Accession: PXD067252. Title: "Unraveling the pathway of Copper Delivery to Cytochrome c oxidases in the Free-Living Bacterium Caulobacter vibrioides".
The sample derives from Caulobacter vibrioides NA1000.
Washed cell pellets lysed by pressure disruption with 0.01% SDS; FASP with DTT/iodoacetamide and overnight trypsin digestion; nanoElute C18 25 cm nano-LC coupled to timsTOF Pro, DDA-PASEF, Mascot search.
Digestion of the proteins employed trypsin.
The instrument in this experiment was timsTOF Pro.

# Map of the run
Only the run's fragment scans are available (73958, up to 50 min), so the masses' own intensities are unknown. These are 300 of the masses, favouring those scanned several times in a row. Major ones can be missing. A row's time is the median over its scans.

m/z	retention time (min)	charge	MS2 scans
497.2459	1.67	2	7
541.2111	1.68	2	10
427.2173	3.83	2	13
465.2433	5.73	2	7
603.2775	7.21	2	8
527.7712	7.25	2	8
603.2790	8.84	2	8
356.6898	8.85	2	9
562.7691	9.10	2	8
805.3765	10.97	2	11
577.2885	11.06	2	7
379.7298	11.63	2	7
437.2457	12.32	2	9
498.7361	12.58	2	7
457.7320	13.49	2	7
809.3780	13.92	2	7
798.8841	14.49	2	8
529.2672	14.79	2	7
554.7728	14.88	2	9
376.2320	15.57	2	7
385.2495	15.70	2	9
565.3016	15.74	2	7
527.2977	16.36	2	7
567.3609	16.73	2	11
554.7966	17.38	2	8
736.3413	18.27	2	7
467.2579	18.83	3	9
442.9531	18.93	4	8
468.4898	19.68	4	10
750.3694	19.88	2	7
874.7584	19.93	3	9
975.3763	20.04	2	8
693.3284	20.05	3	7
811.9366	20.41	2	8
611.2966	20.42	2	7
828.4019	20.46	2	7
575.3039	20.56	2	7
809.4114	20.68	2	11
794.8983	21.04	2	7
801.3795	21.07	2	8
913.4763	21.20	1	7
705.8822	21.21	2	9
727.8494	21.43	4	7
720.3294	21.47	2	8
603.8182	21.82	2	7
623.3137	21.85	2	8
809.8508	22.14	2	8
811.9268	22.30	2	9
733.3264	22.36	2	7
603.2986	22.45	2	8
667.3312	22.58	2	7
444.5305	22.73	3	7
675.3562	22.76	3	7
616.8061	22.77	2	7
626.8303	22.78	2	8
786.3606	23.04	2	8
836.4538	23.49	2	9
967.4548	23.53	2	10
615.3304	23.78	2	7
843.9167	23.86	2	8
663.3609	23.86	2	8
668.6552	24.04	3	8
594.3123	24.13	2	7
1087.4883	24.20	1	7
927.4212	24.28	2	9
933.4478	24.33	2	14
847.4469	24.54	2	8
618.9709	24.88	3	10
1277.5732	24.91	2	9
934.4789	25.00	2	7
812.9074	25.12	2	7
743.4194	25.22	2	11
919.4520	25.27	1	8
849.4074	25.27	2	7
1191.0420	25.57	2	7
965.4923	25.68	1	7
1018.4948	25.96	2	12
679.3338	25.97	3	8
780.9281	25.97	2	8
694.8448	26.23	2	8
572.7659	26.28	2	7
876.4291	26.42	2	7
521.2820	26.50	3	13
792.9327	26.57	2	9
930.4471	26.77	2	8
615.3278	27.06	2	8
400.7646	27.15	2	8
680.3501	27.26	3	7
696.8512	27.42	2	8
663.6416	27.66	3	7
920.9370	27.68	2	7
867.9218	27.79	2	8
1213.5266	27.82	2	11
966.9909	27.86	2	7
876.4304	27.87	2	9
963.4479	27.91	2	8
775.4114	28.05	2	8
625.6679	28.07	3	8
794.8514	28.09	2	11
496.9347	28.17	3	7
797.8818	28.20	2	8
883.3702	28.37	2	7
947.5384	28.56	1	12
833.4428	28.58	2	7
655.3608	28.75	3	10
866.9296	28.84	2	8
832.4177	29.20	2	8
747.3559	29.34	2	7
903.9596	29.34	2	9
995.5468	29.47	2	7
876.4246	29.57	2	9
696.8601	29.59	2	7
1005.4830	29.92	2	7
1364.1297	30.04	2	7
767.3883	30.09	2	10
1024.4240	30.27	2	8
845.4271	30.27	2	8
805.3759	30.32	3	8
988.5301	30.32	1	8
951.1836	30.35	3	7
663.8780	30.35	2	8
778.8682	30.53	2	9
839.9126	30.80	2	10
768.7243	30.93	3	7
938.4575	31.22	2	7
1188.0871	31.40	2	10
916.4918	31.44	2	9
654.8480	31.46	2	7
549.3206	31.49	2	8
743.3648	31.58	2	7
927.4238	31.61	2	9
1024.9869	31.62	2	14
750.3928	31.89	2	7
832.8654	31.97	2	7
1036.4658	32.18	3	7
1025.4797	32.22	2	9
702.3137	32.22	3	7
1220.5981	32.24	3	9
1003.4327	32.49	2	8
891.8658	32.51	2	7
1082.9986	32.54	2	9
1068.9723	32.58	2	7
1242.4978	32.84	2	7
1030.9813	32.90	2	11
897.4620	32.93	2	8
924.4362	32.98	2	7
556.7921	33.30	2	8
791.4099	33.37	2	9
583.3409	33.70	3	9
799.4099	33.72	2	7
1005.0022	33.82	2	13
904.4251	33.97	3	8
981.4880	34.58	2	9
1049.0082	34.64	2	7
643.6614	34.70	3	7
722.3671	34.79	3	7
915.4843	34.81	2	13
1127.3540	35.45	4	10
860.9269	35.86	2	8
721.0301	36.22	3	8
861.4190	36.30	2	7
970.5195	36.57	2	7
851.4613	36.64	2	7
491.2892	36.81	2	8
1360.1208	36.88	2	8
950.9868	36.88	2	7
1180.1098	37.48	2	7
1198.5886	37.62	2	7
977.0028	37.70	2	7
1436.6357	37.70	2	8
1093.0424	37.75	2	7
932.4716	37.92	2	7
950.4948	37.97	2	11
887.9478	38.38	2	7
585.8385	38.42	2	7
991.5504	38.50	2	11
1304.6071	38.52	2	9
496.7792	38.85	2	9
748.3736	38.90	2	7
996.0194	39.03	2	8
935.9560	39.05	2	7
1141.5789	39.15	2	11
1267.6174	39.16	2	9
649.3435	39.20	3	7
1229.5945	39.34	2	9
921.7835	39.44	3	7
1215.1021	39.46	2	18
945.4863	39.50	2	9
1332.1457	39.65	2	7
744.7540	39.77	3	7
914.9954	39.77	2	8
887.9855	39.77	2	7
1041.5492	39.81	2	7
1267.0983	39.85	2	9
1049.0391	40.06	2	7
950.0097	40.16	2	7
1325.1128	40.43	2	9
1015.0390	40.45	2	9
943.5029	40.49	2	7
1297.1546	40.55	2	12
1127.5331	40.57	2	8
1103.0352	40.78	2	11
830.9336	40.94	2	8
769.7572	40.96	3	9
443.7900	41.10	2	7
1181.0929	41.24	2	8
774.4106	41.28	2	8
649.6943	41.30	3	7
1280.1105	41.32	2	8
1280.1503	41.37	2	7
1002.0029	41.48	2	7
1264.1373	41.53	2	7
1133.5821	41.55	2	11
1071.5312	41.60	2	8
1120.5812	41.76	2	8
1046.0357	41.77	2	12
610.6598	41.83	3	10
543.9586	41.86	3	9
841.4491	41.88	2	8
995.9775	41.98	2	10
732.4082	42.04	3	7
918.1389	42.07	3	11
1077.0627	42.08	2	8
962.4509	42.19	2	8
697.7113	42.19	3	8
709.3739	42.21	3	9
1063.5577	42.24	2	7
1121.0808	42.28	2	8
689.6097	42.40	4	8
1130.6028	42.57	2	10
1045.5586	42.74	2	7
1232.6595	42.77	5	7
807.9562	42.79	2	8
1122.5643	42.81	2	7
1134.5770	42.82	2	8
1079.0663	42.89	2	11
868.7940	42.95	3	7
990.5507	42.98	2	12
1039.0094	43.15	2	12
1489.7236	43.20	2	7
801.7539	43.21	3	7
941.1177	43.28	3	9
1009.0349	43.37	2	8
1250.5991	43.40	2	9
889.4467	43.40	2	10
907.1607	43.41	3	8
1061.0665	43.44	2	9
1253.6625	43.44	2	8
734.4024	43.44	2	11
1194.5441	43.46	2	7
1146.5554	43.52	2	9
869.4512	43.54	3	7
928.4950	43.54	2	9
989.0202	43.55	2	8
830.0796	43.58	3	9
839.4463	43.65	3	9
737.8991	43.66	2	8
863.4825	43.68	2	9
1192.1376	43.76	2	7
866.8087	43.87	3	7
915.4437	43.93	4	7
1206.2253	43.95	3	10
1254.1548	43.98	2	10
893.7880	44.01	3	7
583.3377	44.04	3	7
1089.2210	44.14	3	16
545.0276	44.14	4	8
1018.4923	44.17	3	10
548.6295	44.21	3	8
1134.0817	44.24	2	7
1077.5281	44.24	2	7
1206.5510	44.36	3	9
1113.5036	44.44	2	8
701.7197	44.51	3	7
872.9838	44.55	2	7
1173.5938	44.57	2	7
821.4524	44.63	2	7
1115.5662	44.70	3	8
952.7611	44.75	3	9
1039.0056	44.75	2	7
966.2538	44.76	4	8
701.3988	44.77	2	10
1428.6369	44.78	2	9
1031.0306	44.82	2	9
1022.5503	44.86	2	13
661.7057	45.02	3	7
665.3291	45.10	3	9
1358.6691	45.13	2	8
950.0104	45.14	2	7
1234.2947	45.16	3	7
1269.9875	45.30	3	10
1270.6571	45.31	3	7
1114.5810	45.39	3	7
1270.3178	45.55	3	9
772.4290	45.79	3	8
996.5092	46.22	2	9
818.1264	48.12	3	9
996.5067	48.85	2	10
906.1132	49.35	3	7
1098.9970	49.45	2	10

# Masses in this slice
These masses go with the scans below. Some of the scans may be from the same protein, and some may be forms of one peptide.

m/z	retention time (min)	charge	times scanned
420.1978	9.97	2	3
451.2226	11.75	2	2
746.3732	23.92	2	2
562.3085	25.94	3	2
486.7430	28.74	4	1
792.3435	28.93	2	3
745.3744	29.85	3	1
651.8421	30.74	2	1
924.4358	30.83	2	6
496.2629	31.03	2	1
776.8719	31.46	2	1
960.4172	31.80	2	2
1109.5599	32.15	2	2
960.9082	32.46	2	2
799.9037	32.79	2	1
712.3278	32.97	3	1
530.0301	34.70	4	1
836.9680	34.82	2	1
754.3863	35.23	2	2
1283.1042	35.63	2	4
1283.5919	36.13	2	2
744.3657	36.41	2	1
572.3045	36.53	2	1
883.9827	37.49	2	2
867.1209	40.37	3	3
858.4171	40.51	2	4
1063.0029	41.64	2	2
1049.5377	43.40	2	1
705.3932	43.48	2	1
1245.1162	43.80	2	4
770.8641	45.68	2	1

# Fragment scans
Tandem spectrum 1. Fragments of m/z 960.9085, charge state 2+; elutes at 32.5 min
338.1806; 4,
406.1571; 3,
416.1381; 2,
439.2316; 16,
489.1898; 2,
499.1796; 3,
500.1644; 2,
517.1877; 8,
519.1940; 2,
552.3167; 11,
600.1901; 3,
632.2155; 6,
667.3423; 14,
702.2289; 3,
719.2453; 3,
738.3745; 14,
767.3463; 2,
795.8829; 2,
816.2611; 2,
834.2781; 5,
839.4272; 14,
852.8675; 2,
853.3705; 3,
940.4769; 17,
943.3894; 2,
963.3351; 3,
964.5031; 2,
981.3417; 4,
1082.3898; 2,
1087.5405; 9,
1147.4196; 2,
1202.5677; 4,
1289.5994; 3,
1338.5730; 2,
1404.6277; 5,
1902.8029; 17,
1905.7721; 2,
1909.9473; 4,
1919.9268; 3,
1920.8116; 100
Identified fragments: 338.1806 (y2+ +YR); 439.2316 (y3+ +T); 552.3167 (y4+ +I); 667.3423 (y5+ +D); 738.3745 (y6+ +A); 839.4272 (y7+ +T); 940.4769 (y8+ +T); 1087.5405 (y9+ +F); 1202.5677 (y10+ +D); 1289.5994 (y11+ +S); 1404.6277 (y12+ +D); 852.8675 (y15++ +N[+0.9840]GQ); 517.1877 (b5+); 632.2155 (b6+ +D); 719.2453 (b7+ +S); 834.2781 (b8+ +D); 981.3417 (b9+ +F); 1082.3898 (b10+ +T); 499.1796 (b5-H2O+); 500.1644 (b5-NH3+); 702.2289 (b7-NH3+); 816.2611 (b8-H2O+); 963.3351 (b9-H2O+); 489.1898 (a5+); 1920.8116 (precursor+); 416.1381 (internal DN[+0.9840]GQ); 853.3705 (y15++ 13C)
Match: TDN[+0.9840]GQDSDFTTADITYR
Certainty: 80%
Other contenders: TDNGQ[+0.9840]DSDFTTADITYR [15%]
Source protein: TonB-dependent receptor (CCNA_03444, A0A0H3CDA5)

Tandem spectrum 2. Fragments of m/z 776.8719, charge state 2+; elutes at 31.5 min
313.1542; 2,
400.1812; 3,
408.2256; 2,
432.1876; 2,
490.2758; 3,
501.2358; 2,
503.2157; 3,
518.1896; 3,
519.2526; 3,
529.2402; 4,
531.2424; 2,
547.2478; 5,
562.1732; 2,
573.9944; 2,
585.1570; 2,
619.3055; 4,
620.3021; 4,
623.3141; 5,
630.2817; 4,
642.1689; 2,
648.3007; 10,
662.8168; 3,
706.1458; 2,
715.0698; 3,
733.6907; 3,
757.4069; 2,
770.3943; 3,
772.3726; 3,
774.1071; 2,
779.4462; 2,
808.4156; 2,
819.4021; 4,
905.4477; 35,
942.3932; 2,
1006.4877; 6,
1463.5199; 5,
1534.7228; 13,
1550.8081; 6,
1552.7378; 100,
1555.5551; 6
Identified fragments: 623.3141 (y5+); 905.4477 (y8+ +PGQ); 1006.4877 (y9+ +T); 313.1542 (b3+ +PNT); 400.1812 (b4+ +S); 547.2478 (b5+ +F); 648.3007 (b6+ +T); 662.8168 (y12-NH3++); 529.2402 (b5-H2O+); 630.2817 (b6-H2O+); 519.2526 (a5+); 620.3021 (a6+); 1552.7378 (precursor+)
Match: PNTSFTPGQGLYDR
Certainty: 90%
Source protein: TonB-dependent receptor (CCNA_03444, A0A0H3CDA5)

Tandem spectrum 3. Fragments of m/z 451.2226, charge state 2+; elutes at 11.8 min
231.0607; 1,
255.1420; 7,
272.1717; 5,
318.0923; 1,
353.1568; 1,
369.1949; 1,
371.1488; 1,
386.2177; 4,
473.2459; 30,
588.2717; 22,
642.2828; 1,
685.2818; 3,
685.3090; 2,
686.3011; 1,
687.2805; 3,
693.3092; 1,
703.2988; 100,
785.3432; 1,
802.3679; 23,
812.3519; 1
Identified fragments: 272.1717 (y2+ +PR); 386.2177 (y3+ +N); 473.2459 (y4+ +S); 588.2717 (y5+ +D); 703.2988 (y6+ +D); 802.3679 (y7+ +V); 255.1420 (y2-NH3+); 785.3432 (y7-NH3+); 231.0607 (internal DD); 318.0923 (internal DDS)
Match: VVDDSNPR
Certainty: 99%
Source protein: TonB-dependent receptor (CCNA_00338, A0A0H3C5N1)

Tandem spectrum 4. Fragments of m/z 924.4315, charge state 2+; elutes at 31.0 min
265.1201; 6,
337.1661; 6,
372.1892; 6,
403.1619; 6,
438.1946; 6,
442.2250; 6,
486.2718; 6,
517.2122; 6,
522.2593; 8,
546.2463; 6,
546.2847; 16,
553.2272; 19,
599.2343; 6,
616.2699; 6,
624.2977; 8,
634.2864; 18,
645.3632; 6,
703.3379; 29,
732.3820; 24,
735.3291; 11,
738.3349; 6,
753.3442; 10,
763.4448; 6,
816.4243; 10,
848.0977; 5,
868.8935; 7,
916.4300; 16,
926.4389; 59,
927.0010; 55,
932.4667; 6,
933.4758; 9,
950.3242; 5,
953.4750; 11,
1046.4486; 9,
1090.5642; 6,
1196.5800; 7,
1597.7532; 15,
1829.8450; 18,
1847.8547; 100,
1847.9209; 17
Identified fragments: 546.2847 (y5+); 645.3632 (y6+ +V); 732.3820 (y7+ +S); 932.4667 (y9+ +EA); 1196.5800 (y11+ +TY); 1597.7532 (y16+); 553.2272 (b6+); 753.3442 (b8+ +VT); 634.2864 (b7-H2O+); 735.3291 (b8-H2O+); 1847.8547 (precursor+)
Match: YSGSASVTYEASVGDNLK
Certainty: 90%
Source protein: TonB-dependent receptor (CCNA_03444, A0A0H3CDA5)

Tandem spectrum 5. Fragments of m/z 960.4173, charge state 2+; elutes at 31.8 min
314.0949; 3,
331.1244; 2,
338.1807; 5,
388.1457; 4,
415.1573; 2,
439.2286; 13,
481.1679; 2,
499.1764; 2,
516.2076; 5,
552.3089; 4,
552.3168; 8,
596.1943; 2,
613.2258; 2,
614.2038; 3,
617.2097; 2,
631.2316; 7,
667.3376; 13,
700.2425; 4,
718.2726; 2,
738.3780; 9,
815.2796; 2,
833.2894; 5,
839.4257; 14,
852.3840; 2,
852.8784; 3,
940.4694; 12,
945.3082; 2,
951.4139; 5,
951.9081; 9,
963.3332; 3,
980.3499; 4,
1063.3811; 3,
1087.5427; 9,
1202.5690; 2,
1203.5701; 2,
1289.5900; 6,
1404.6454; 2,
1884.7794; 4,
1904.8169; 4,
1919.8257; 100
Identified fragments: 338.1807 (y2+ +YR); 439.2286 (y3+ +T); 552.3168 (y4+ +I); 667.3376 (y5+ +D); 738.3780 (y6+ +A); 839.4257 (y7+ +T); 940.4694 (y8+ +T); 1087.5427 (y9+ +F); 1202.5690 (y10+ +D); 1289.5900 (y11+ +S); 1404.6454 (y12+ +D); 852.3840 (y15++ +NGQ); 331.1244 (b3+ +TDN); 388.1457 (b4+ +G); 516.2076 (b5+ +Q); 631.2316 (b6+ +D); 718.2726 (b7+ +S); 833.2894 (b8+ +D); 980.3499 (b9+ +F); 314.0949 (b3-NH3+); 499.1764 (b5-NH3+); 613.2258 (b6-H2O+); 614.2038 (b6-NH3+); 700.2425 (b7-H2O+); 815.2796 (b8-H2O+); 963.3332 (b9-NH3+); 1063.3811 (b10-H2O+); 951.4139 (precursor-H2O++); 951.9081 (precursor-NH3++); 1919.8257 (precursor+); 415.1573 (internal DNGQ); 852.8784 (y15++ 13C); 1203.5701 (y10+ 13C)
Match: TDNGQDSDFTTADITYR
Certainty: 99%
Source protein: TonB-dependent receptor (CCNA_03444, A0A0H3CDA5)

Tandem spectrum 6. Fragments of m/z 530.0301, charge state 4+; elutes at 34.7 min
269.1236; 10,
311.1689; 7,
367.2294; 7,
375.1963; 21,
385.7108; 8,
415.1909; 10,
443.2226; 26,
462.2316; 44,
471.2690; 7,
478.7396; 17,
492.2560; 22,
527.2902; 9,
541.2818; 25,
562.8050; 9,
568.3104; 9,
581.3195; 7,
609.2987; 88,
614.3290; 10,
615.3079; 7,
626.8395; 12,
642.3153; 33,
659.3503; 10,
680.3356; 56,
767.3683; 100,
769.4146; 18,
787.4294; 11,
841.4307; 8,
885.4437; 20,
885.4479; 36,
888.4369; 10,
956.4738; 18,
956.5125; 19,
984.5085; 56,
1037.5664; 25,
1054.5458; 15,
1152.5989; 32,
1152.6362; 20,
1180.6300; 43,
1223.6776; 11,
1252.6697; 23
Identified fragments: 375.1963 (y3+ +AER); 462.2316 (y4+ +S); 609.2987 (y5+ +F); 680.3356 (y6+ +A); 767.3683 (y7+ +S); 568.3104 (y16+++); 415.1909 (b3+ +REE); 642.3153 (b5+ +NL); 385.7108 (b6++ +K); 885.4437 (b7+ +D); 443.2226 (b7++); 984.5085 (b8+ +V); 541.2818 (b9++ +P); 1180.6300 (b10+ +V); 269.1236 (b2-NH3+); 614.3290 (a5+); 956.5125 (a8+); 1152.6362 (a10+)
Match: REENLKDVPVAVSAFSAER
Certainty: 99%
Source protein: TonB-dependent receptor (CCNA_00338, A0A0H3C5N1)

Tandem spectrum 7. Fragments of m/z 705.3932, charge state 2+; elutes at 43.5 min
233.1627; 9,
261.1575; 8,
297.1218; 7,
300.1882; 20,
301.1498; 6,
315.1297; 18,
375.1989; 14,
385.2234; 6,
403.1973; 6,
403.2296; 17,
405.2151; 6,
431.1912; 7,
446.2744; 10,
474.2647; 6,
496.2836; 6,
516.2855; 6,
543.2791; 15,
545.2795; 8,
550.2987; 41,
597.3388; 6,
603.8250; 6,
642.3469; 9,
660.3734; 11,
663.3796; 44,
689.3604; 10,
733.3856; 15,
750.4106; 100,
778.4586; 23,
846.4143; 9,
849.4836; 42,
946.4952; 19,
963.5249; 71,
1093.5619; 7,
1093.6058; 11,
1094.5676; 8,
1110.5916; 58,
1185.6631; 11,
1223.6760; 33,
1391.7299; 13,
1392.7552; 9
Identified fragments: 403.2296 (y3+ +QQK); 550.2987 (y4+ +F); 663.3796 (y5+ +L); 750.4106 (y6+ +S); 849.4836 (y7+ +V); 963.5249 (y8+ +N); 1110.5916 (y9+ +F); 1223.6760 (y10+ +L); 300.1882 (b3+ +SVL); 660.3734 (b6+ +FNV); 733.3856 (y6-NH3+); 946.4952 (y8-NH3+); 1093.5619 (y9-NH3+); 603.8250 (y10-NH3++); 233.1627 (internal LF-CO); 261.1575 (internal LF); 301.1498 (internal NVS); 375.1989 (internal LFN); 1094.5676 (y9-NH3+ 13C)
Match: SVLFNVSLFQQK
Certainty: 99%
Source protein: TonB-dependent receptor (CCNA_03444, A0A0H3CDA5)

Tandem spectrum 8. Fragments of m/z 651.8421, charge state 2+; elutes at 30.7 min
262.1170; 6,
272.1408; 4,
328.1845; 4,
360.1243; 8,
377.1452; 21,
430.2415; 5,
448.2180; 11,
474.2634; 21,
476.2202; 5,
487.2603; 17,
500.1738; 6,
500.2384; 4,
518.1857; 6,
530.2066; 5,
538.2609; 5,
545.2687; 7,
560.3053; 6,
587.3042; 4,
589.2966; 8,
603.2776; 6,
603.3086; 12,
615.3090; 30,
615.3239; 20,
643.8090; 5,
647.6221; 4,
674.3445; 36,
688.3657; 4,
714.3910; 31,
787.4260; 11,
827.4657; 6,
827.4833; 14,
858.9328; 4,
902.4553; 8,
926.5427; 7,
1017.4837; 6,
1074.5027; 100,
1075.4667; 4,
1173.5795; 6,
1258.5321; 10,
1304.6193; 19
Identified fragments: 430.2415 (y4+); 487.2603 (y5+ +G); 615.3239 (y7+ +GA); 714.3910 (y8+ +V); 827.4657 (y9+ +I); 926.5427 (y10+ +V); 262.1170 (b2+ +FN); 377.1452 (b3+ +D); 476.2202 (b4+ +V); 589.2966 (b5+ +I); 688.3657 (b6+ +V); 360.1243 (b3-NH3+); 448.2180 (a4+); 328.1845 (internal DVI)
Match: FNDVIVGAGPSAR
Certainty: 99%
Source protein: TonB-dependent receptor (CCNA_03444, A0A0H3CDA5)

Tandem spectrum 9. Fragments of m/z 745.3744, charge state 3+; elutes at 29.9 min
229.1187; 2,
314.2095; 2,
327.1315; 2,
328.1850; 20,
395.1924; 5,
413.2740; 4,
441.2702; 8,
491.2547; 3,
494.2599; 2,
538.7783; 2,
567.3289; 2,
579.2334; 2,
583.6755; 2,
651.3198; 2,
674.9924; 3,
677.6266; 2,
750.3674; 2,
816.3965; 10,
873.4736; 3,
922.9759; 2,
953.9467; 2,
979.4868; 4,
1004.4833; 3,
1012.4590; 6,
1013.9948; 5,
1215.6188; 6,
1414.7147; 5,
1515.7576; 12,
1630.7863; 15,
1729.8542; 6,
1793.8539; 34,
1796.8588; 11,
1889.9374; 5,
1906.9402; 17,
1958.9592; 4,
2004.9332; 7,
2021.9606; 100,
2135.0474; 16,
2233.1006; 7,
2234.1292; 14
Identified fragments: 395.1924 (y3+ +M[+15.9949]TK); 494.2599 (y4+ +V); 873.4736 (y7+ +KNH); 1215.6188 (y11+); 1414.7147 (y13+ +QA); 1515.7576 (y14+ +T); 1630.7863 (y15+ +D); 1793.8539 (y16+ +Y); 1906.9402 (y17+ +I); 2021.9606 (y18+ +D); 2135.0474 (y19+ +L); 328.1850 (b3+ +VLD); 441.2702 (b4+ +I); 567.3289 (y5-CH4SO+); 1729.8542 (y16-CH4SO+); 2004.9332 (y18-NH3+); 413.2740 (a4+); 229.1187 (internal LD)
Match: VLDIYDTQAGLGDKNHVM[+15.9949]TK
Certainty: 99%
Source protein: TonB-dependent receptor (CCNA_00338, A0A0H3C5N1)

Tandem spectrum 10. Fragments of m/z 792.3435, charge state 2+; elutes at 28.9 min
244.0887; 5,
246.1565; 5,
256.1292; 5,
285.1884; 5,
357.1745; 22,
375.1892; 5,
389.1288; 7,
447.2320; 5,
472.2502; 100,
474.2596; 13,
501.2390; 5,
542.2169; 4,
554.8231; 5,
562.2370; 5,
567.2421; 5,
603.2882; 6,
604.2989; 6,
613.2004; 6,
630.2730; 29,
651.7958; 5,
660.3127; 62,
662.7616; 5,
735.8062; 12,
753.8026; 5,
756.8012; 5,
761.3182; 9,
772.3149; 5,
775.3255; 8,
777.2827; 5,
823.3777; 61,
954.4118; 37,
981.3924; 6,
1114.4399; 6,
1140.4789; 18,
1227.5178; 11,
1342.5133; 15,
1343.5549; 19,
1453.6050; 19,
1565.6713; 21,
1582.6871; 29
Identified fragments: 246.1565 (y2+ +AR); 472.2502 (y4+ +PE); 603.2882 (y5+ +M); 660.3127 (y6+ +G); 823.3777 (y7+ +Y); 954.4118 (y8+ +M); 1140.4789 (y10+ +GE); 1227.5178 (y11+ +S); 735.8062 (y13++ +QD); 357.1745 (b3+ +IQD); 501.2390 (b5+ +SG); 630.2730 (b6+ +E); 761.3182 (b7+ +M); 981.3924 (b9+ +YG); 562.2370 (y10-NH3++); 662.7616 (y12-H2O++); 389.1288 (internal DSGE)
Match: IQDSGEMYGMPEAR
Certainty: 99%
Source protein: Zn-dependent hydrolase, glyoxalase II family (CCNA_01241, A0A0H3C7G9)

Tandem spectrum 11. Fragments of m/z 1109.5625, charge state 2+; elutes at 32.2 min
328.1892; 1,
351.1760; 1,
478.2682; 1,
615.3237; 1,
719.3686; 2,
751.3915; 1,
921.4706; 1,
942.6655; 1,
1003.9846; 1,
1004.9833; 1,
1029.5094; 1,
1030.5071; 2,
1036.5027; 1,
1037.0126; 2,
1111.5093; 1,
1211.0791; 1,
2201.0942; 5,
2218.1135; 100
Identified fragments: 478.2682 (y4+); 615.3237 (y5+ +H); 1029.5094 (y9+); 328.1892 (b3+ +VLD); 719.3686 (b6+ +IYD); 1036.5027 (b19++); 2218.1135 (precursor+); 1037.0126 (b19++ 13C)
Match: VLDIYDTQAGLGDKNHVMTK
Certainty: 90%
Source protein: TonB-dependent receptor (CCNA_00338, A0A0H3C5N1)

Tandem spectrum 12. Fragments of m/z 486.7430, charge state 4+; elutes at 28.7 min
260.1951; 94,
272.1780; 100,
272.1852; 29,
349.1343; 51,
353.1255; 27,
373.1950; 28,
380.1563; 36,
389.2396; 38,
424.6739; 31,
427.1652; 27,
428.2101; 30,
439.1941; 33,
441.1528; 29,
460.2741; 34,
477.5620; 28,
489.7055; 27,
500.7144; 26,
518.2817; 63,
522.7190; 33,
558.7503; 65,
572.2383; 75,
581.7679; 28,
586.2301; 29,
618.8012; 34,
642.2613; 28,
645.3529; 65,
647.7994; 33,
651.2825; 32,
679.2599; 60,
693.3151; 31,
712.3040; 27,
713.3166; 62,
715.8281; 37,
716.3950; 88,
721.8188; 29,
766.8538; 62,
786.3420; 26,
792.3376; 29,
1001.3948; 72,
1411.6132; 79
Identified fragments: 260.1951 (y2+ +LK); 389.2396 (y3+ +E); 460.2741 (y4+ +A); 645.3529 (y7+ +GGA); 716.3950 (y8+ +A); 618.8012 (y12++); 715.8281 (y14++ +HG); 477.5620 (y14+++); 272.1780 (a2+); 441.1528 (internal GHMD)
Match: IWITHGHMDHAGGAAELK
Certainty: 90%
Source protein: Zn-dependent hydrolase, glyoxalase II family (CCNA_01241, A0A0H3C7G9)

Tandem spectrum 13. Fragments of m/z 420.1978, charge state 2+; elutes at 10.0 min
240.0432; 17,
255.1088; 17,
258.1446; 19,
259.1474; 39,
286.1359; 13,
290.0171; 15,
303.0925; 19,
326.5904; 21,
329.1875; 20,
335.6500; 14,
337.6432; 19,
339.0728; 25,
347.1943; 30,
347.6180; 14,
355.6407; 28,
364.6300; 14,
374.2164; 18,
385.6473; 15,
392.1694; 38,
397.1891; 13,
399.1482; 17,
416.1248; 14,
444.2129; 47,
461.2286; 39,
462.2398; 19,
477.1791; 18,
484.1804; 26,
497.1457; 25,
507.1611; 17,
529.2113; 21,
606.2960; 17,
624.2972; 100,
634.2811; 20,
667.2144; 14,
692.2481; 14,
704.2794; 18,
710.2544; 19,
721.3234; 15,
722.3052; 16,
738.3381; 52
Identified fragments: 347.1943 (y3+ +AEK); 461.2286 (y4+ +N); 624.2972 (y5+ +Y); 738.3381 (y6+ +N); 258.1446 (y2-H2O+); 329.1875 (y3-H2O+); 444.2129 (y4-NH3+); 606.2960 (y5-H2O+); 721.3234 (y6-NH3+)
Match: TNYNAEK
Certainty: 98%
Source protein: TonB-dependent receptor (CCNA_00338, A0A0H3C5N1)

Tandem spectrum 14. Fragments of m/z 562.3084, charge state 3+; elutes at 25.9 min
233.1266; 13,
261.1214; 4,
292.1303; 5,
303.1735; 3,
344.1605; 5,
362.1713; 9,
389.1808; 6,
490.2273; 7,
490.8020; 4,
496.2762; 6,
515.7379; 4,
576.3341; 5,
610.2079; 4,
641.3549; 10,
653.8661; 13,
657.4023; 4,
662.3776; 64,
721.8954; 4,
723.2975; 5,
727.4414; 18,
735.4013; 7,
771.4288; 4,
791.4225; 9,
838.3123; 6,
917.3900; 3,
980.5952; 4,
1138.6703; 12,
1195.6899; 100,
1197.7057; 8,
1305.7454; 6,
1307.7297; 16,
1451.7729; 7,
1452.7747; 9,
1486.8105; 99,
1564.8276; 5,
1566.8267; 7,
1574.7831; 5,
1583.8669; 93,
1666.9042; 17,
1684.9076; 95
Identified fragments: 727.4414 (y6+); 980.5952 (y8+ +PR); 490.8020 (y8++); 1138.6703 (y10+ +GT); 1195.6899 (y11+ +G); 662.3776 (y12++ +Q); 1486.8105 (y13+ +Y); 496.2762 (y13+++); 1583.8669 (y14+ +P); 362.1713 (b3+ +TPY); 490.2273 (b4+ +Q); 641.3549 (b12++); 1305.7454 (y12-H2O+); 653.8661 (y12-NH3++); 735.4013 (y13-NH3++); 1566.8267 (y14-NH3+); 344.1605 (b3-H2O+); 1684.9076 (precursor+); 233.1266 (internal PY-CO); 261.1214 (internal PY); 292.1303 (internal YQ); 389.1808 (internal PYQ)
Match: TPYQGGTPRPILQTR
Certainty: 99%
Source protein: TonB-dependent receptor (CCNA_00338, A0A0H3C5N1)

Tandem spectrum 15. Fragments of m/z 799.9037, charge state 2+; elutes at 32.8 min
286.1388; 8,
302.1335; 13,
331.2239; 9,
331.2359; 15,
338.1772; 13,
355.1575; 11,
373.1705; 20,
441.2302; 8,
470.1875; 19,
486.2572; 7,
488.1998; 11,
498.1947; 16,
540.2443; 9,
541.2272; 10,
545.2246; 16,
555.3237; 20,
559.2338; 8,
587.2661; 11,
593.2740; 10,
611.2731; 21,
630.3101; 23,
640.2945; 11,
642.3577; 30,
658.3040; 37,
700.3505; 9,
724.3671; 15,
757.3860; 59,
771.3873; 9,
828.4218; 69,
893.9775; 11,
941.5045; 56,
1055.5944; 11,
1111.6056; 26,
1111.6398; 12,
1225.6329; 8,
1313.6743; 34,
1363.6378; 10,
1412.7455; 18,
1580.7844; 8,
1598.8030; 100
Identified fragments: 331.2359 (y3+ +IAK); 555.3237 (y5+ +SH); 642.3577 (y6+ +S); 757.3860 (y7+ +D); 828.4218 (y8+ +A); 941.5045 (y9+ +L); 1111.6056 (y11+ +GL); 1313.6743 (y13+ +SD); 1412.7455 (y14+ +V); 286.1388 (b3+ +ADV); 373.1705 (b4+ +S); 488.1998 (b5+ +D); 545.2246 (b6+ +G); 658.3040 (b7+ +L); 771.3873 (b8+ +L); 355.1575 (b4-H2O+); 470.1875 (b5-H2O+); 640.2945 (b7-H2O+); 1363.6378 (b14-H2O+); 630.3101 (a7+); 1598.8030 (precursor+); 302.1335 (internal DVS)
Match: ADVSDGLLADSSHIAK
Certainty: 99%
Source protein: Thiamine-monophosphate kinase (thiL, Q9A8J2)

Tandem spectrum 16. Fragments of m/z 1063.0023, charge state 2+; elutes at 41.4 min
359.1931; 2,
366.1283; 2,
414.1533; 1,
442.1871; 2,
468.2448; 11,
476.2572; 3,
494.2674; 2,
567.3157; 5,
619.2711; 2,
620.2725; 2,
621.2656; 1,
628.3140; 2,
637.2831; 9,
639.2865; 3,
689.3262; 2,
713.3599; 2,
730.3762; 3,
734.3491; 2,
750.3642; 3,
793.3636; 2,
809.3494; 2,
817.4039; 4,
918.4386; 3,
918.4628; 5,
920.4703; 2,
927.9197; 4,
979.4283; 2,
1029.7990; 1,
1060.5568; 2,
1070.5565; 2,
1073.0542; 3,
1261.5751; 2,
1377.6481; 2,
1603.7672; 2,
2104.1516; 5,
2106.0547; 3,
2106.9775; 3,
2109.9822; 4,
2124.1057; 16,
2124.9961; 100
Identified fragments: 468.2448 (y4+); 567.3157 (y5+ +V); 730.3762 (y6+ +Y); 817.4039 (y7+ +S); 918.4628 (y8+ +T); 1261.5751 (y11+ +DDL); 1603.7672 (y14+ +DLN); 359.1931 (b4+); 637.2831 (b6+ +YD); 750.3642 (b7+ +L); 979.4283 (b9+ +ND); 713.3599 (y6-NH3+); 793.3636 (y14-H2O++); 918.4386 (y16-H2O++); 619.2711 (b6-H2O+); 2124.9961 (precursor+); 366.1283 (internal SYD)
Match: ISASYDLNDDLTSYVSFSK
Certainty: 99%
Source protein: TonB-dependent receptor (CCNA_00338, A0A0H3C5N1)

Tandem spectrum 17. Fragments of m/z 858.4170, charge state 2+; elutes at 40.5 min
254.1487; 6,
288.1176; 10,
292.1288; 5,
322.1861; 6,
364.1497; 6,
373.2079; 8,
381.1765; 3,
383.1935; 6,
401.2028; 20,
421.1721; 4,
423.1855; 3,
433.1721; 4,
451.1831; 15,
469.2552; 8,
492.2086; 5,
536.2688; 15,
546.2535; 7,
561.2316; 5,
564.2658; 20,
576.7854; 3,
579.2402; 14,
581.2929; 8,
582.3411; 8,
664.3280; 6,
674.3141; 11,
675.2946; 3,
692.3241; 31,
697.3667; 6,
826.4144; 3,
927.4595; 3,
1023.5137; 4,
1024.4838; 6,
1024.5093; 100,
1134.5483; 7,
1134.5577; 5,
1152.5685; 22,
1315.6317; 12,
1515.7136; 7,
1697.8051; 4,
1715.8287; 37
Identified fragments: 322.1861 (y2+ +FR); 469.2552 (y3+ +F); 582.3411 (y4+ +L); 697.3667 (y5+ +D); 826.4144 (y6+ +E); 927.4595 (y7+ +T); 1024.5093 (y8+ +P); 1152.5685 (y9+ +Q); 576.7854 (y9++); 1315.6317 (y10+ +Y); 1515.7136 (y12+ +AE); 401.2028 (b4+); 564.2658 (b5+ +Y); 692.3241 (b6+ +Q); 1134.5577 (y9-H2O+); 254.1487 (b3-H2O+); 383.1935 (b4-H2O+); 546.2535 (b5-H2O+); 674.3141 (b6-H2O+); 675.2946 (b6-NH3+); 373.2079 (a4+); 536.2688 (a5+); 664.3280 (a6+); 1715.8287 (precursor+); 288.1176 (internal SAE); 292.1288 (internal YQ); 364.1497 (internal AEY); 421.1721 (internal EYQ); 451.1831 (internal SAEY); 492.2086 (internal AEYQ)
Match: ISAEYQPTEDLFFR
Certainty: 50%
Other contenders: LSAEYQPTEDLFFR [50%]
Source protein: TonB-dependent receptor (CCNA_00338, A0A0H3C5N1)

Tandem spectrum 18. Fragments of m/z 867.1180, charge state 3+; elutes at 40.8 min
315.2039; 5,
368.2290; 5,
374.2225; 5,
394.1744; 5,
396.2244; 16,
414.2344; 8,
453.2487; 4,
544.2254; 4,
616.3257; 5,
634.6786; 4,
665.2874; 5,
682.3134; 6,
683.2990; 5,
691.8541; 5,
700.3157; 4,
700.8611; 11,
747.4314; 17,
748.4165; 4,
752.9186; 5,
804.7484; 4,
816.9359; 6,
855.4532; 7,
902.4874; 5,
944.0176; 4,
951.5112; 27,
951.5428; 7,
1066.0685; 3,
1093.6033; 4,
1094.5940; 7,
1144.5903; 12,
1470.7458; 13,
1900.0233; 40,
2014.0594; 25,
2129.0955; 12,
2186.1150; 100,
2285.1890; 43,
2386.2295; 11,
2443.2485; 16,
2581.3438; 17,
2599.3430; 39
Identified fragments: 747.4314 (y6+); 816.9359 (y15++); 1900.0233 (y18+ +PGL); 2014.0594 (y19+ +N); 2129.0955 (y20+ +D); 2186.1150 (y21+ +G); 2285.1890 (y22+ +V); 2386.2295 (y23+ +T); 2443.2485 (y24+ +G); 414.2344 (b5+); 396.2244 (b5-H2O+); 453.2487 (b6-H2O+); 682.3134 (b8-H2O+); 683.2990 (b8-NH3+); 2599.3430 (precursor+)
Match: GVGTVGDNPGLESSVGVVIDGVYRPR
Certainty: 90%
Source protein: TonB-dependent receptor (CCNA_03444, A0A0H3CDA5)

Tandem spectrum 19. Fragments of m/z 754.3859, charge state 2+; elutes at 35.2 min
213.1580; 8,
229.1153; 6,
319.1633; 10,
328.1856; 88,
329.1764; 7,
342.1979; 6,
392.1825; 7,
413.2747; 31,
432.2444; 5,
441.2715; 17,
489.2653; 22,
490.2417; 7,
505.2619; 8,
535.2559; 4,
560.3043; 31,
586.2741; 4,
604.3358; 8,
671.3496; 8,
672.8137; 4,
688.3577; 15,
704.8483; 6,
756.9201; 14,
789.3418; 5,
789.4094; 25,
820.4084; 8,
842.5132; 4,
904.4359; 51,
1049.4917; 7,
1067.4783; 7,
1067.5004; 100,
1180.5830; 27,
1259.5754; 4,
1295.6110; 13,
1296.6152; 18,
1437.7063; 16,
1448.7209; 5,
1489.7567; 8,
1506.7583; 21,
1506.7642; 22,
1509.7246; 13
Compared with scan 9, the neutral mass is about 726.34 Da lighter. The peaks in common include that scan's b3+ and b4+. Shifted by that mass: that scan's y11+ to 489.2653 (y5+ here), y13+ to 688.3577 (y7+ here), y14+ to 789.4094 (y8+ here), y15+ to 904.4359 (y9+ here), y16+ to 1067.5004 (y10+ here).
Identified fragments: 319.1633 (y3+ +GDK); 432.2444 (y4+ +L); 489.2653 (y5+ +G); 560.3043 (y6+ +A); 688.3577 (y7+ +Q); 789.4094 (y8+ +T); 904.4359 (y9+ +D); 1067.5004 (y10+ +Y); 1180.5830 (y11+ +I); 1295.6110 (y12+ +D); 704.8483 (y13++ +L); 213.1580 (b2+ +VL); 328.1856 (b3+ +D); 441.2715 (b4+ +I); 604.3358 (b5+ +Y); 820.4084 (b7+ +DT); 1049.4917 (y10-H2O+); 413.2747 (a4+); 392.1825 (internal DIY); 505.2619 (internal LDIY); 1296.6152 (y12+ 13C)
Match: VLDIYDTQAGLGDK
Certainty: 99%
Source protein: TonB-dependent receptor (CCNA_00338, A0A0H3C5N1)

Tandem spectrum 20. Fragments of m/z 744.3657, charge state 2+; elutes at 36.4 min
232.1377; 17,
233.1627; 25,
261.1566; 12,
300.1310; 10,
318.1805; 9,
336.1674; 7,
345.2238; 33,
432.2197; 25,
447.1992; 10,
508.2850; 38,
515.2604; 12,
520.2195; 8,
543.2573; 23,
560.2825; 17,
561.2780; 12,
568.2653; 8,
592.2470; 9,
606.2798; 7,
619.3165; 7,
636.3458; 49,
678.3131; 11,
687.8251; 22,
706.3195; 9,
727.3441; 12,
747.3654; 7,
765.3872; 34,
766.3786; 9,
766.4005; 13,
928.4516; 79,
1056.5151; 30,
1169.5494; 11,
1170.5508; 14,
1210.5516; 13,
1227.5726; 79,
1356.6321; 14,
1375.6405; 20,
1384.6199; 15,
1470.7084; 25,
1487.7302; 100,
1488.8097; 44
Identified fragments: 232.1377 (y2+ +GR); 345.2238 (y3+ +L); 508.2850 (y4+ +Y); 636.3458 (y5+ +Q); 765.3872 (y6+ +E); 928.4516 (y7+ +Y); 1056.5151 (y8+ +Q); 1170.5508 (y9+ +N); 1227.5726 (y10+ +G); 687.8251 (y11++ +F); 261.1566 (b2+ +LF); 318.1805 (b3+ +G); 432.2197 (b4+ +N); 560.2825 (b5+ +Q); 619.3165 (y5-NH3+); 1210.5516 (y10-NH3+); 1356.6321 (y11-H2O+); 543.2573 (b5-NH3+); 706.3195 (b6-NH3+); 233.1627 (a2+); 1487.7302 (precursor+); 300.1310 (internal GNQ); 447.1992 (internal FGNQ)
Match: LFGNQYEQYLGR
Certainty: 99%
Source protein: TonB-dependent receptor (CCNA_03444, A0A0H3CDA5)

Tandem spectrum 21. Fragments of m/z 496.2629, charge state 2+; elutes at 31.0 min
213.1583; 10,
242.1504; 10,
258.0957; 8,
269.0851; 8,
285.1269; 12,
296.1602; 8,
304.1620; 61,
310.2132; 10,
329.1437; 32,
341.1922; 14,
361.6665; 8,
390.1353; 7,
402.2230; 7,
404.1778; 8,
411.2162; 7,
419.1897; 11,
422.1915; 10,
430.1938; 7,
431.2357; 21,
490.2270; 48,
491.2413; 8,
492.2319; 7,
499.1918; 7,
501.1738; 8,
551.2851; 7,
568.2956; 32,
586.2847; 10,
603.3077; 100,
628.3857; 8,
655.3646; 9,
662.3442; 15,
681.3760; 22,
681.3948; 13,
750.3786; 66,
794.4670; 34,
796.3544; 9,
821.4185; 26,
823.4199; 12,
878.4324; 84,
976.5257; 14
Identified fragments: 304.1620 (y2+ +ER); 419.1897 (y3+ +D); 490.2270 (y4+ +A); 603.3077 (y5+ +L); 750.3786 (y6+ +F); 821.4185 (y7+ +A); 411.2162 (y7++); 878.4324 (y8+ +G); 242.1504 (b3+ +IGA); 586.2847 (y5-NH3+)
Match: IGAFLADER
Certainty: 99%
Source protein: TonB-dependent receptor (CCNA_03444, A0A0H3CDA5)

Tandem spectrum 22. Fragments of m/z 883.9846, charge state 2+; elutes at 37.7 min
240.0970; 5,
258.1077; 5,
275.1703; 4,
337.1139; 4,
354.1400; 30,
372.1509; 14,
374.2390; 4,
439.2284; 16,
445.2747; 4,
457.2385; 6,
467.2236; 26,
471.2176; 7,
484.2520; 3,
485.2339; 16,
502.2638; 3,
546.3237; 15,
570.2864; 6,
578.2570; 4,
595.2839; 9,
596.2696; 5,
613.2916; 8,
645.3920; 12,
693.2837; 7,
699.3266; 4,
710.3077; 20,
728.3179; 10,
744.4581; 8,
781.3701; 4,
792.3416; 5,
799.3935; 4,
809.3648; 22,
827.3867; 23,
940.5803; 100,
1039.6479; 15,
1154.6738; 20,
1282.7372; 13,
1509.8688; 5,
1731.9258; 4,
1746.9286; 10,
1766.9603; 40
Identified fragments: 275.1703 (y3+ +GAK); 374.2390 (y4+ +V); 445.2747 (y5+ +A); 546.3237 (y6+ +T); 645.3920 (y7+ +V); 744.4581 (y8+ +V); 940.5803 (y10+ +PV); 1039.6479 (y11+ +V); 1154.6738 (y12+ +D); 1282.7372 (y13+ +Q); 1509.8688 (y15+ +NL); 258.1077 (b2+ +EQ); 372.1509 (b3+ +N); 485.2339 (b4+ +L); 613.2916 (b5+ +Q); 728.3179 (b6+ +D); 827.3867 (b7+ +V); 240.0970 (b2-H2O+); 354.1400 (b3-H2O+); 467.2236 (b4-H2O+); 595.2839 (b5-H2O+); 596.2696 (b5-NH3+); 710.3077 (b6-H2O+); 457.2385 (a4+); 799.3935 (a7+); 1766.9603 (precursor+); 471.2176 (internal NLQD); 484.2520 (internal QNLQ)
Match: EQNLQDVPVVVTAVGAK
Certainty: 99%
Source protein: TonB-dependent receptor (CCNA_03444, A0A0H3CDA5)

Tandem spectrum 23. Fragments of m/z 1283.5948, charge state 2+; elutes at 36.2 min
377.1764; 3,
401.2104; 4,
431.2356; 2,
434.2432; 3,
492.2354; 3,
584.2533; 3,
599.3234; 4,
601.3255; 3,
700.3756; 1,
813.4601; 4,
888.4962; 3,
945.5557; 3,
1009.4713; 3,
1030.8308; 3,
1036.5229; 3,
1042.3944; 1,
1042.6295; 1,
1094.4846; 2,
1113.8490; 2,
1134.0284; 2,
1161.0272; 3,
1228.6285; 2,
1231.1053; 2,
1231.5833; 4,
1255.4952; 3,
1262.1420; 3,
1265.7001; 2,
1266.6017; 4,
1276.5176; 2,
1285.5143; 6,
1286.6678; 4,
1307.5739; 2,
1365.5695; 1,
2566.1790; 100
Identified fragments: 431.2356 (y4+); 599.3234 (y6+ +PA); 700.3756 (y7+ +T); 813.4601 (y8+ +L); 1134.0284 (y23++); 401.2104 (b4+); 1094.4846 (b10+); 1307.5739 (b13+ +GGV); 1161.0272 (y24-NH3++); 2566.1790 (precursor+)
Match: DLATFQTN[+0.9840]SDGGVGC[+57.0215]GTALTPAGQAR
Certainty: 50%
Other contenders: DLATFQ[+0.9840]TNSDGGVGC[+57.0215]GTALTPAGQAR [30%]
Source protein: TonB-dependent receptor (CCNA_03444, A0A0H3CDA5), if the peptide is right

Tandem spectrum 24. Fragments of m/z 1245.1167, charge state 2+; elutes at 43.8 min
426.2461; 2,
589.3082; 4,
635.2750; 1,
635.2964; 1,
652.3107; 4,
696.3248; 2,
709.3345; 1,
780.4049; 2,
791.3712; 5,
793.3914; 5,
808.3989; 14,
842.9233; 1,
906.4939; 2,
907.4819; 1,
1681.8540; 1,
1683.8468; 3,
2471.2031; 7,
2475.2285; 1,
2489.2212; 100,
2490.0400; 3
Identified fragments: 426.2461 (y4+); 589.3082 (y5+ +Y); 793.3914 (y7+ +GF); 906.4939 (y8+ +I); 1681.8540 (y15+); 652.3107 (b6+); 709.3345 (b7+ +G); 808.3989 (b8+ +V); 635.2750 (b6-NH3+); 791.3712 (b8-NH3+); 780.4049 (a8+); 2489.2212 (precursor+)
Match: IGGYNFGVPTYNNSVIGFYGPPR
Certainty: 90%
Source protein: TonB-dependent receptor (CCNA_00338, A0A0H3C5N1)

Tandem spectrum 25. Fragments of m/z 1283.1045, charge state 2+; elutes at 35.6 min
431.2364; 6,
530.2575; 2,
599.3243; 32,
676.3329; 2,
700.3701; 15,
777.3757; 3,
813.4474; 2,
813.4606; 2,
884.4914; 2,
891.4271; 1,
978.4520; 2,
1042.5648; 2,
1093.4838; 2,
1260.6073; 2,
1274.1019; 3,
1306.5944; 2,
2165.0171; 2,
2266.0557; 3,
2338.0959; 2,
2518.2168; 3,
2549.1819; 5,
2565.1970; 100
Identified fragments: 431.2364 (y4+); 599.3243 (y6+ +PA); 700.3701 (y7+ +T); 813.4606 (y8+ +L); 884.4914 (y9+ +A); 1042.5648 (y11+ +GT); 2165.0171 (y22+); 2266.0557 (y23+ +T); 676.3329 (b6+); 777.3757 (b7+ +T); 891.4271 (b8+ +N); 978.4520 (b9+ +S); 1093.4838 (b10+ +D); 1306.5944 (b13+ +GGV); 530.2575 (b5-H2O+); 1274.1019 (precursor-H2O++); 2565.1970 (precursor+)
Match: DLATFQTNSDGGVGC[+57.0215]GTALTPAGQAR
Certainty: 99%
Source protein: TonB-dependent receptor (CCNA_03444, A0A0H3CDA5)

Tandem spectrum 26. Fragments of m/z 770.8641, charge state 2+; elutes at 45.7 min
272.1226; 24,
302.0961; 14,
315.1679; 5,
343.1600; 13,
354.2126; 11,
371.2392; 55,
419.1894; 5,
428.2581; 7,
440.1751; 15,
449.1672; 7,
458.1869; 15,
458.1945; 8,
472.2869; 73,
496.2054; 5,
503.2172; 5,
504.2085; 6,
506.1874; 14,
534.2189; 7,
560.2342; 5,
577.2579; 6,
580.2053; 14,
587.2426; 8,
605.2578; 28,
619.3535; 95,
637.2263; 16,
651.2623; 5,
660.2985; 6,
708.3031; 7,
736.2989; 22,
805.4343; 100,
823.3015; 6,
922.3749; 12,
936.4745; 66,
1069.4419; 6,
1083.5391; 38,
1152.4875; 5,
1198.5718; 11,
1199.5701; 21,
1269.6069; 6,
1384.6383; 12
Identified fragments: 371.2392 (y3+ +PVR); 472.2869 (y4+ +T); 619.3535 (y5+ +F); 805.4343 (y6+ +W); 936.4745 (y7+ +M); 1083.5391 (y8+ +F); 1198.5718 (y9+ +D); 1269.6069 (y10+ +A); 1384.6383 (y11+ +D); 272.1226 (b3+ +GVD); 343.1600 (b4+ +A); 458.1869 (b5+ +D); 605.2578 (b6+ +F); 736.2989 (b7+ +M); 922.3749 (b8+ +W); 1069.4419 (b9+ +F); 354.2126 (y3-NH3+); 440.1751 (b5-H2O+); 587.2426 (b6-H2O+); 1152.4875 (b10-H2O+); 315.1679 (a4+); 577.2579 (a6+); 708.3031 (a7+); 302.0961 (internal DAD); 449.1672 (internal DADF)
Match: GVDADFMWFTPVR
Certainty: 99%
Source protein: TonB-dependent receptor (CCNA_03444, A0A0H3CDA5)

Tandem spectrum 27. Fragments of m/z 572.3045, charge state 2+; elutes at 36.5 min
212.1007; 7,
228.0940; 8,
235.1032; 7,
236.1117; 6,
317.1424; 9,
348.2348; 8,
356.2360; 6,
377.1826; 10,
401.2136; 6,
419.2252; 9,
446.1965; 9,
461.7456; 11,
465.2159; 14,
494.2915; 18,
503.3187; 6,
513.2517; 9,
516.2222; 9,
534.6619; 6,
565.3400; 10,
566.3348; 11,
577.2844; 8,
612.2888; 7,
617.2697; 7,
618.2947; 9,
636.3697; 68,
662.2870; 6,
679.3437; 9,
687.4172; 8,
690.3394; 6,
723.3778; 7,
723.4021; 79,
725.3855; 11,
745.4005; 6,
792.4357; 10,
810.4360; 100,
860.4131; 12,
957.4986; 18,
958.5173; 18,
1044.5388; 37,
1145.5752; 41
Identified fragments: 494.2915 (y4+); 565.3400 (y5+ +A); 636.3697 (y6+ +A); 723.4021 (y7+ +S); 810.4360 (y8+ +S); 957.4986 (y9+ +F); 1044.5388 (y10+ +S); 792.4357 (y8-H2O+); 317.1424 (internal SSAA); 377.1826 (internal SAAF); 419.2252 (internal AFLS)
Match: VSFSSAAFLSK
Certainty: 99%
Source protein: TonB-dependent receptor (CCNA_00338, A0A0H3C5N1)

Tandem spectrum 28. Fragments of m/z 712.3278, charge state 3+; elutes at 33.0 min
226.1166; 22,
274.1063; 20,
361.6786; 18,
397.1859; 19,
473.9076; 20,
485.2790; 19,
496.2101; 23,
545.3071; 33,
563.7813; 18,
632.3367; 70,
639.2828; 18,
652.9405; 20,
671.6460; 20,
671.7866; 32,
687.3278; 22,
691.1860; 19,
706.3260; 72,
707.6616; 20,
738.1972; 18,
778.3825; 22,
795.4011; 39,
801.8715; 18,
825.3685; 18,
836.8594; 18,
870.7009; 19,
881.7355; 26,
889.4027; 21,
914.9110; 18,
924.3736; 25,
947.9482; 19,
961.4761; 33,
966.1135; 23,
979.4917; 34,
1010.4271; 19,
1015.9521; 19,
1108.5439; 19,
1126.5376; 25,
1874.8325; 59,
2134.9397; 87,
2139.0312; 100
Identified fragments: 545.3071 (y4+); 632.3367 (y5+ +S); 795.4011 (y6+ +Y); 979.4917 (y8+ +TT[-18.0106]); 1126.5376 (y9+ +F); 563.7813 (y9++); 889.4027 (y15++); 924.3736 (b16++); 778.3825 (y6-NH3+); 961.4761 (y8-H2O+); 1108.5439 (y9-H2O+); 801.8715 (y13-NH3++); 1874.8325 (y16-H2O+); 226.1166 (b2-NH3+); 397.1859 (b4-H2O+); 496.2101 (b9-H2O++); 706.3260 (precursor-H2O+++); 274.1063 (internal DGT)
Match: NKDGTNYSEFTT[-18.0106]YSQELR
Certainty: 20%
Other contenders: NKDGTNYSEFT[-18.0106]TYSQELR [20%]
Source protein: TonB-dependent receptor (CCNA_03444, A0A0H3CDA5), if the peptide is right

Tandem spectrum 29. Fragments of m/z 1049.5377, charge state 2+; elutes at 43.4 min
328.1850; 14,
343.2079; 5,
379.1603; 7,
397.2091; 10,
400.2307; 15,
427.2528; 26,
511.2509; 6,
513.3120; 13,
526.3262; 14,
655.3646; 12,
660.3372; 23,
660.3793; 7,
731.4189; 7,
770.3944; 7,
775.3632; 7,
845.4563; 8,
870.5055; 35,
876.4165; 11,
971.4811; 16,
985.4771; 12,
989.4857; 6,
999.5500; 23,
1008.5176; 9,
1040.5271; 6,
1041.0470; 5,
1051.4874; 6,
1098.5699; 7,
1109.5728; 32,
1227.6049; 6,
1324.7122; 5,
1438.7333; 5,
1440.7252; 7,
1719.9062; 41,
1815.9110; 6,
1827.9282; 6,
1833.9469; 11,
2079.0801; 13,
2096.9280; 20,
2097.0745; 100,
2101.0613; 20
Identified fragments: 343.2079 (y3+ +APR); 400.2307 (y4+ +G); 513.3120 (y5+ +L); 660.3793 (y6+ +F); 731.4189 (y7+ +A); 845.4563 (y8+ +N); 1008.5176 (y9+ +Y); 1109.5728 (y10+ +T); 1438.7333 (y13+ +DTI); 1719.9062 (y16+ +PAL); 1833.9469 (y17+ +N); 379.1603 (b3+ +TYN); 660.3372 (b6+ +PAL); 775.3632 (b7+ +D); 876.4165 (b8+ +T); 989.4857 (b9+ +I); 1815.9110 (y17-H2O+); 971.4811 (b9-H2O+); 1040.5271 (precursor-H2O++); 397.2091 (internal PALD)
Match: TYNPALDTITYNAFLGAPR
Certainty: 99%
Source protein: TonB-dependent receptor (CCNA_03444, A0A0H3CDA5)

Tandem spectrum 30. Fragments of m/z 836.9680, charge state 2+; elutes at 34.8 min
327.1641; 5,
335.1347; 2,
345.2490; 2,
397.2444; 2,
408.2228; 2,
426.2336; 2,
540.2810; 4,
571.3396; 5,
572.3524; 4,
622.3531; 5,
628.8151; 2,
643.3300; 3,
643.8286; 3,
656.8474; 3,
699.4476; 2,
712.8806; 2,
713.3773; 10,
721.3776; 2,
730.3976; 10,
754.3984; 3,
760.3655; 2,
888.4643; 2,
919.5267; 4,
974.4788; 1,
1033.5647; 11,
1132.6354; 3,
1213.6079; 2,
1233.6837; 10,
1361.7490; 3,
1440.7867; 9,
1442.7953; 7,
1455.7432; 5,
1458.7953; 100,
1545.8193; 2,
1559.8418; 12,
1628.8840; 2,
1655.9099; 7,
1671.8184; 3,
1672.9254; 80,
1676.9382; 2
Identified fragments: 345.2490 (y3+ +VVK); 571.3396 (y5+ +PE); 699.4476 (y6+ +K); 919.5267 (y8+ +GY); 1033.5647 (y9+ +N); 1132.6354 (y10+ +V); 1233.6837 (y11+ +T); 1361.7490 (y12+ +Q); 1458.7953 (y13+ +P); 1559.8418 (y14+ +T); 754.3984 (b7+); 974.4788 (b9+ +GY); 1440.7867 (y13-H2O+); 721.3776 (y13-NH3++); 622.3531 (b6-H2O+); 1672.9254 (precursor+); 327.1641 (internal TPQ); 335.1347 (internal NGY); 426.2336 (internal PQTV); 540.2810 (internal PQTVN)
Match: ITPQTVNGYKPEVVK
Certainty: 99%
Source protein: TonB-dependent receptor (CCNA_00338, A0A0H3C5N1)

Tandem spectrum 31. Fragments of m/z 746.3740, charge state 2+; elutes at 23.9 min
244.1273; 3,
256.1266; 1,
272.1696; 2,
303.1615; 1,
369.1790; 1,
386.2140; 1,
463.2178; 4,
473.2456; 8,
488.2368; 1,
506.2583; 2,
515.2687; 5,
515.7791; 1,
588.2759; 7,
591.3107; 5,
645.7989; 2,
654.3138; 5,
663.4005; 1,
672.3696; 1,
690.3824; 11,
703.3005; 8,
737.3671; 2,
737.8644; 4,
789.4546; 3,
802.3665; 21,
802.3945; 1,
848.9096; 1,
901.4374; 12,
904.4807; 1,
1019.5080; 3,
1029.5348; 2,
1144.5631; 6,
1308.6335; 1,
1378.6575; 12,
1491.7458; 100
Against scan 3, the neutral mass is about 590.30 Da heavier. Recurring here: scan 3's y2+, y3+, y4+, y5+, y6+ and y7+.
Identified fragments: 272.1696 (y2+ +PR); 386.2140 (y3+ +N); 473.2456 (y4+ +S); 588.2759 (y5+ +D); 703.3005 (y6+ +D); 802.3665 (y7+ +V); 901.4374 (y8+ +V); 1029.5348 (y9+ +K); 515.2687 (y9++); 1144.5631 (y10+ +D); 654.3138 (y11++ +Y); 1378.6575 (y12+ +A); 463.2178 (b4+); 591.3107 (b5+ +K); 690.3824 (b6+ +V); 789.4546 (b7+ +V); 904.4807 (b8+ +D); 1019.5080 (b9+ +D); 506.2583 (y9-H2O++); 645.7989 (y11-NH3++); 672.3696 (b6-H2O+); 737.3671 (precursor-H2O++); 737.8644 (precursor-NH3++); 1491.7458 (precursor+); 244.1273 (internal DK)
Match: LAYDKVVDDSNPR
Certainty: 99%
Source protein: TonB-dependent receptor (CCNA_00338, A0A0H3C5N1)

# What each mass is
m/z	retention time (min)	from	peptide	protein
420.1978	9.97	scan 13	TNYNAEK	TonB-dependent receptor (A0A0H3C5N1)
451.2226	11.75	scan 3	VVDDSNPR	TonB-dependent receptor (A0A0H3C5N1)
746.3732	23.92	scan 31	LAYDKVVDDSNPR	TonB-dependent receptor (A0A0H3C5N1)
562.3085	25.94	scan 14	TPYQGGTPRPILQTR	TonB-dependent receptor (A0A0H3C5N1)
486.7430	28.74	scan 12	IWITHGHMDHAGGAAELK	Zn-dependent hydrolase, glyoxalase II family (A0A0H3C7G9)
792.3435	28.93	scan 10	IQDSGEMYGMPEAR	Zn-dependent hydrolase, glyoxalase II family (A0A0H3C7G9)
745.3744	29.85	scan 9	VLDIYDTQAGLGDKNHVM[+15.9949]TK	TonB-dependent receptor (A0A0H3C5N1)
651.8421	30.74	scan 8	FNDVIVGAGPSAR	TonB-dependent receptor (A0A0H3CDA5)
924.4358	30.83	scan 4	YSGSASVTYEASVGDNLK	TonB-dependent receptor (A0A0H3CDA5)
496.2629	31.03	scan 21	IGAFLADER	TonB-dependent receptor (A0A0H3CDA5)
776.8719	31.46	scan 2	PNTSFTPGQGLYDR	TonB-dependent receptor (A0A0H3CDA5)
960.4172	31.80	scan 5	TDNGQDSDFTTADITYR	TonB-dependent receptor (A0A0H3CDA5)
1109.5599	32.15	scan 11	VLDIYDTQAGLGDKNHVMTK	TonB-dependent receptor (A0A0H3C5N1)
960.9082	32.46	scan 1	TDN[+0.9840]GQDSDFTTADITYR (site uncertain)	TonB-dependent receptor (A0A0H3CDA5)
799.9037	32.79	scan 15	ADVSDGLLADSSHIAK	thiL
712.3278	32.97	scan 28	NKDGTNYSEFTT[-18.0106]YSQELR (only a guess)	TonB-dependent receptor (A0A0H3CDA5), if the peptide is right
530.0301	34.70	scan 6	REENLKDVPVAVSAFSAER	TonB-dependent receptor (A0A0H3C5N1)
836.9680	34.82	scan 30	ITPQTVNGYKPEVVK	TonB-dependent receptor (A0A0H3C5N1)
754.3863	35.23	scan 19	VLDIYDTQAGLGDK	TonB-dependent receptor (A0A0H3C5N1)
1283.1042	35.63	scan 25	DLATFQTNSDGGVGC[+57.0215]GTALTPAGQAR	TonB-dependent receptor (A0A0H3CDA5)
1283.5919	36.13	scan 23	DLATFQTN[+0.9840]SDGGVGC[+57.0215]GTALTPAGQAR (only a guess)	TonB-dependent receptor (A0A0H3CDA5), if the peptide is right
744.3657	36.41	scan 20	LFGNQYEQYLGR	TonB-dependent receptor (A0A0H3CDA5)
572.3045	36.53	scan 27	VSFSSAAFLSK	TonB-dependent receptor (A0A0H3C5N1)
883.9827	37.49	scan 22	EQNLQDVPVVVTAVGAK	TonB-dependent receptor (A0A0H3CDA5)
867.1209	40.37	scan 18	GVGTVGDNPGLESSVGVVIDGVYRPR	TonB-dependent receptor (A0A0H3CDA5)
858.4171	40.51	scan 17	ISAEYQPTEDLFFR (I or L uncertain)	TonB-dependent receptor (A0A0H3C5N1)
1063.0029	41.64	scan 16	ISASYDLNDDLTSYVSFSK	TonB-dependent receptor (A0A0H3C5N1)
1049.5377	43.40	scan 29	TYNPALDTITYNAFLGAPR	TonB-dependent receptor (A0A0H3CDA5)
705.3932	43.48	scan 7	SVLFNVSLFQQK	TonB-dependent receptor (A0A0H3CDA5)
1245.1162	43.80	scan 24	IGGYNFGVPTYNNSVIGFYGPPR	TonB-dependent receptor (A0A0H3C5N1)
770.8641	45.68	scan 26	GVDADFMWFTPVR	TonB-dependent receptor (A0A0H3CDA5)

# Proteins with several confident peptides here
- Scans 1, 2, 4, 5, 7, 8, 18, 20, 21, 22, 25, 26 and 29: 12 peptides of TonB-dependent receptor (CCNA_03444, A0A0H3CDA5). These scans cover residues 46-62, 99-124, 212-224, 336-352, 382-390, 398-409, 433-446, 482-507, 622-633, 659-671, 713-730 and 809-827 of its 837 residues. Scans 23 and 28 may belong here too.
- Scans 3, 6, 9, 11, 13, 14, 16, 17, 19, 24, 27, 30 and 31: 12 peptides of TonB-dependent receptor (CCNA_00338, A0A0H3C5N1). These scans cover residues 46-64, 233-259, 274-293, 439-460, 469-487, 502-516, 531-541 and 714-736 of its 746 residues.
- Scans 10 and 12: 2 peptides of Zn-dependent hydrolase, glyoxalase II family (CCNA_01241, A0A0H3C7G9). These scans cover residues 58-75 and 96-109 of its 238 residues.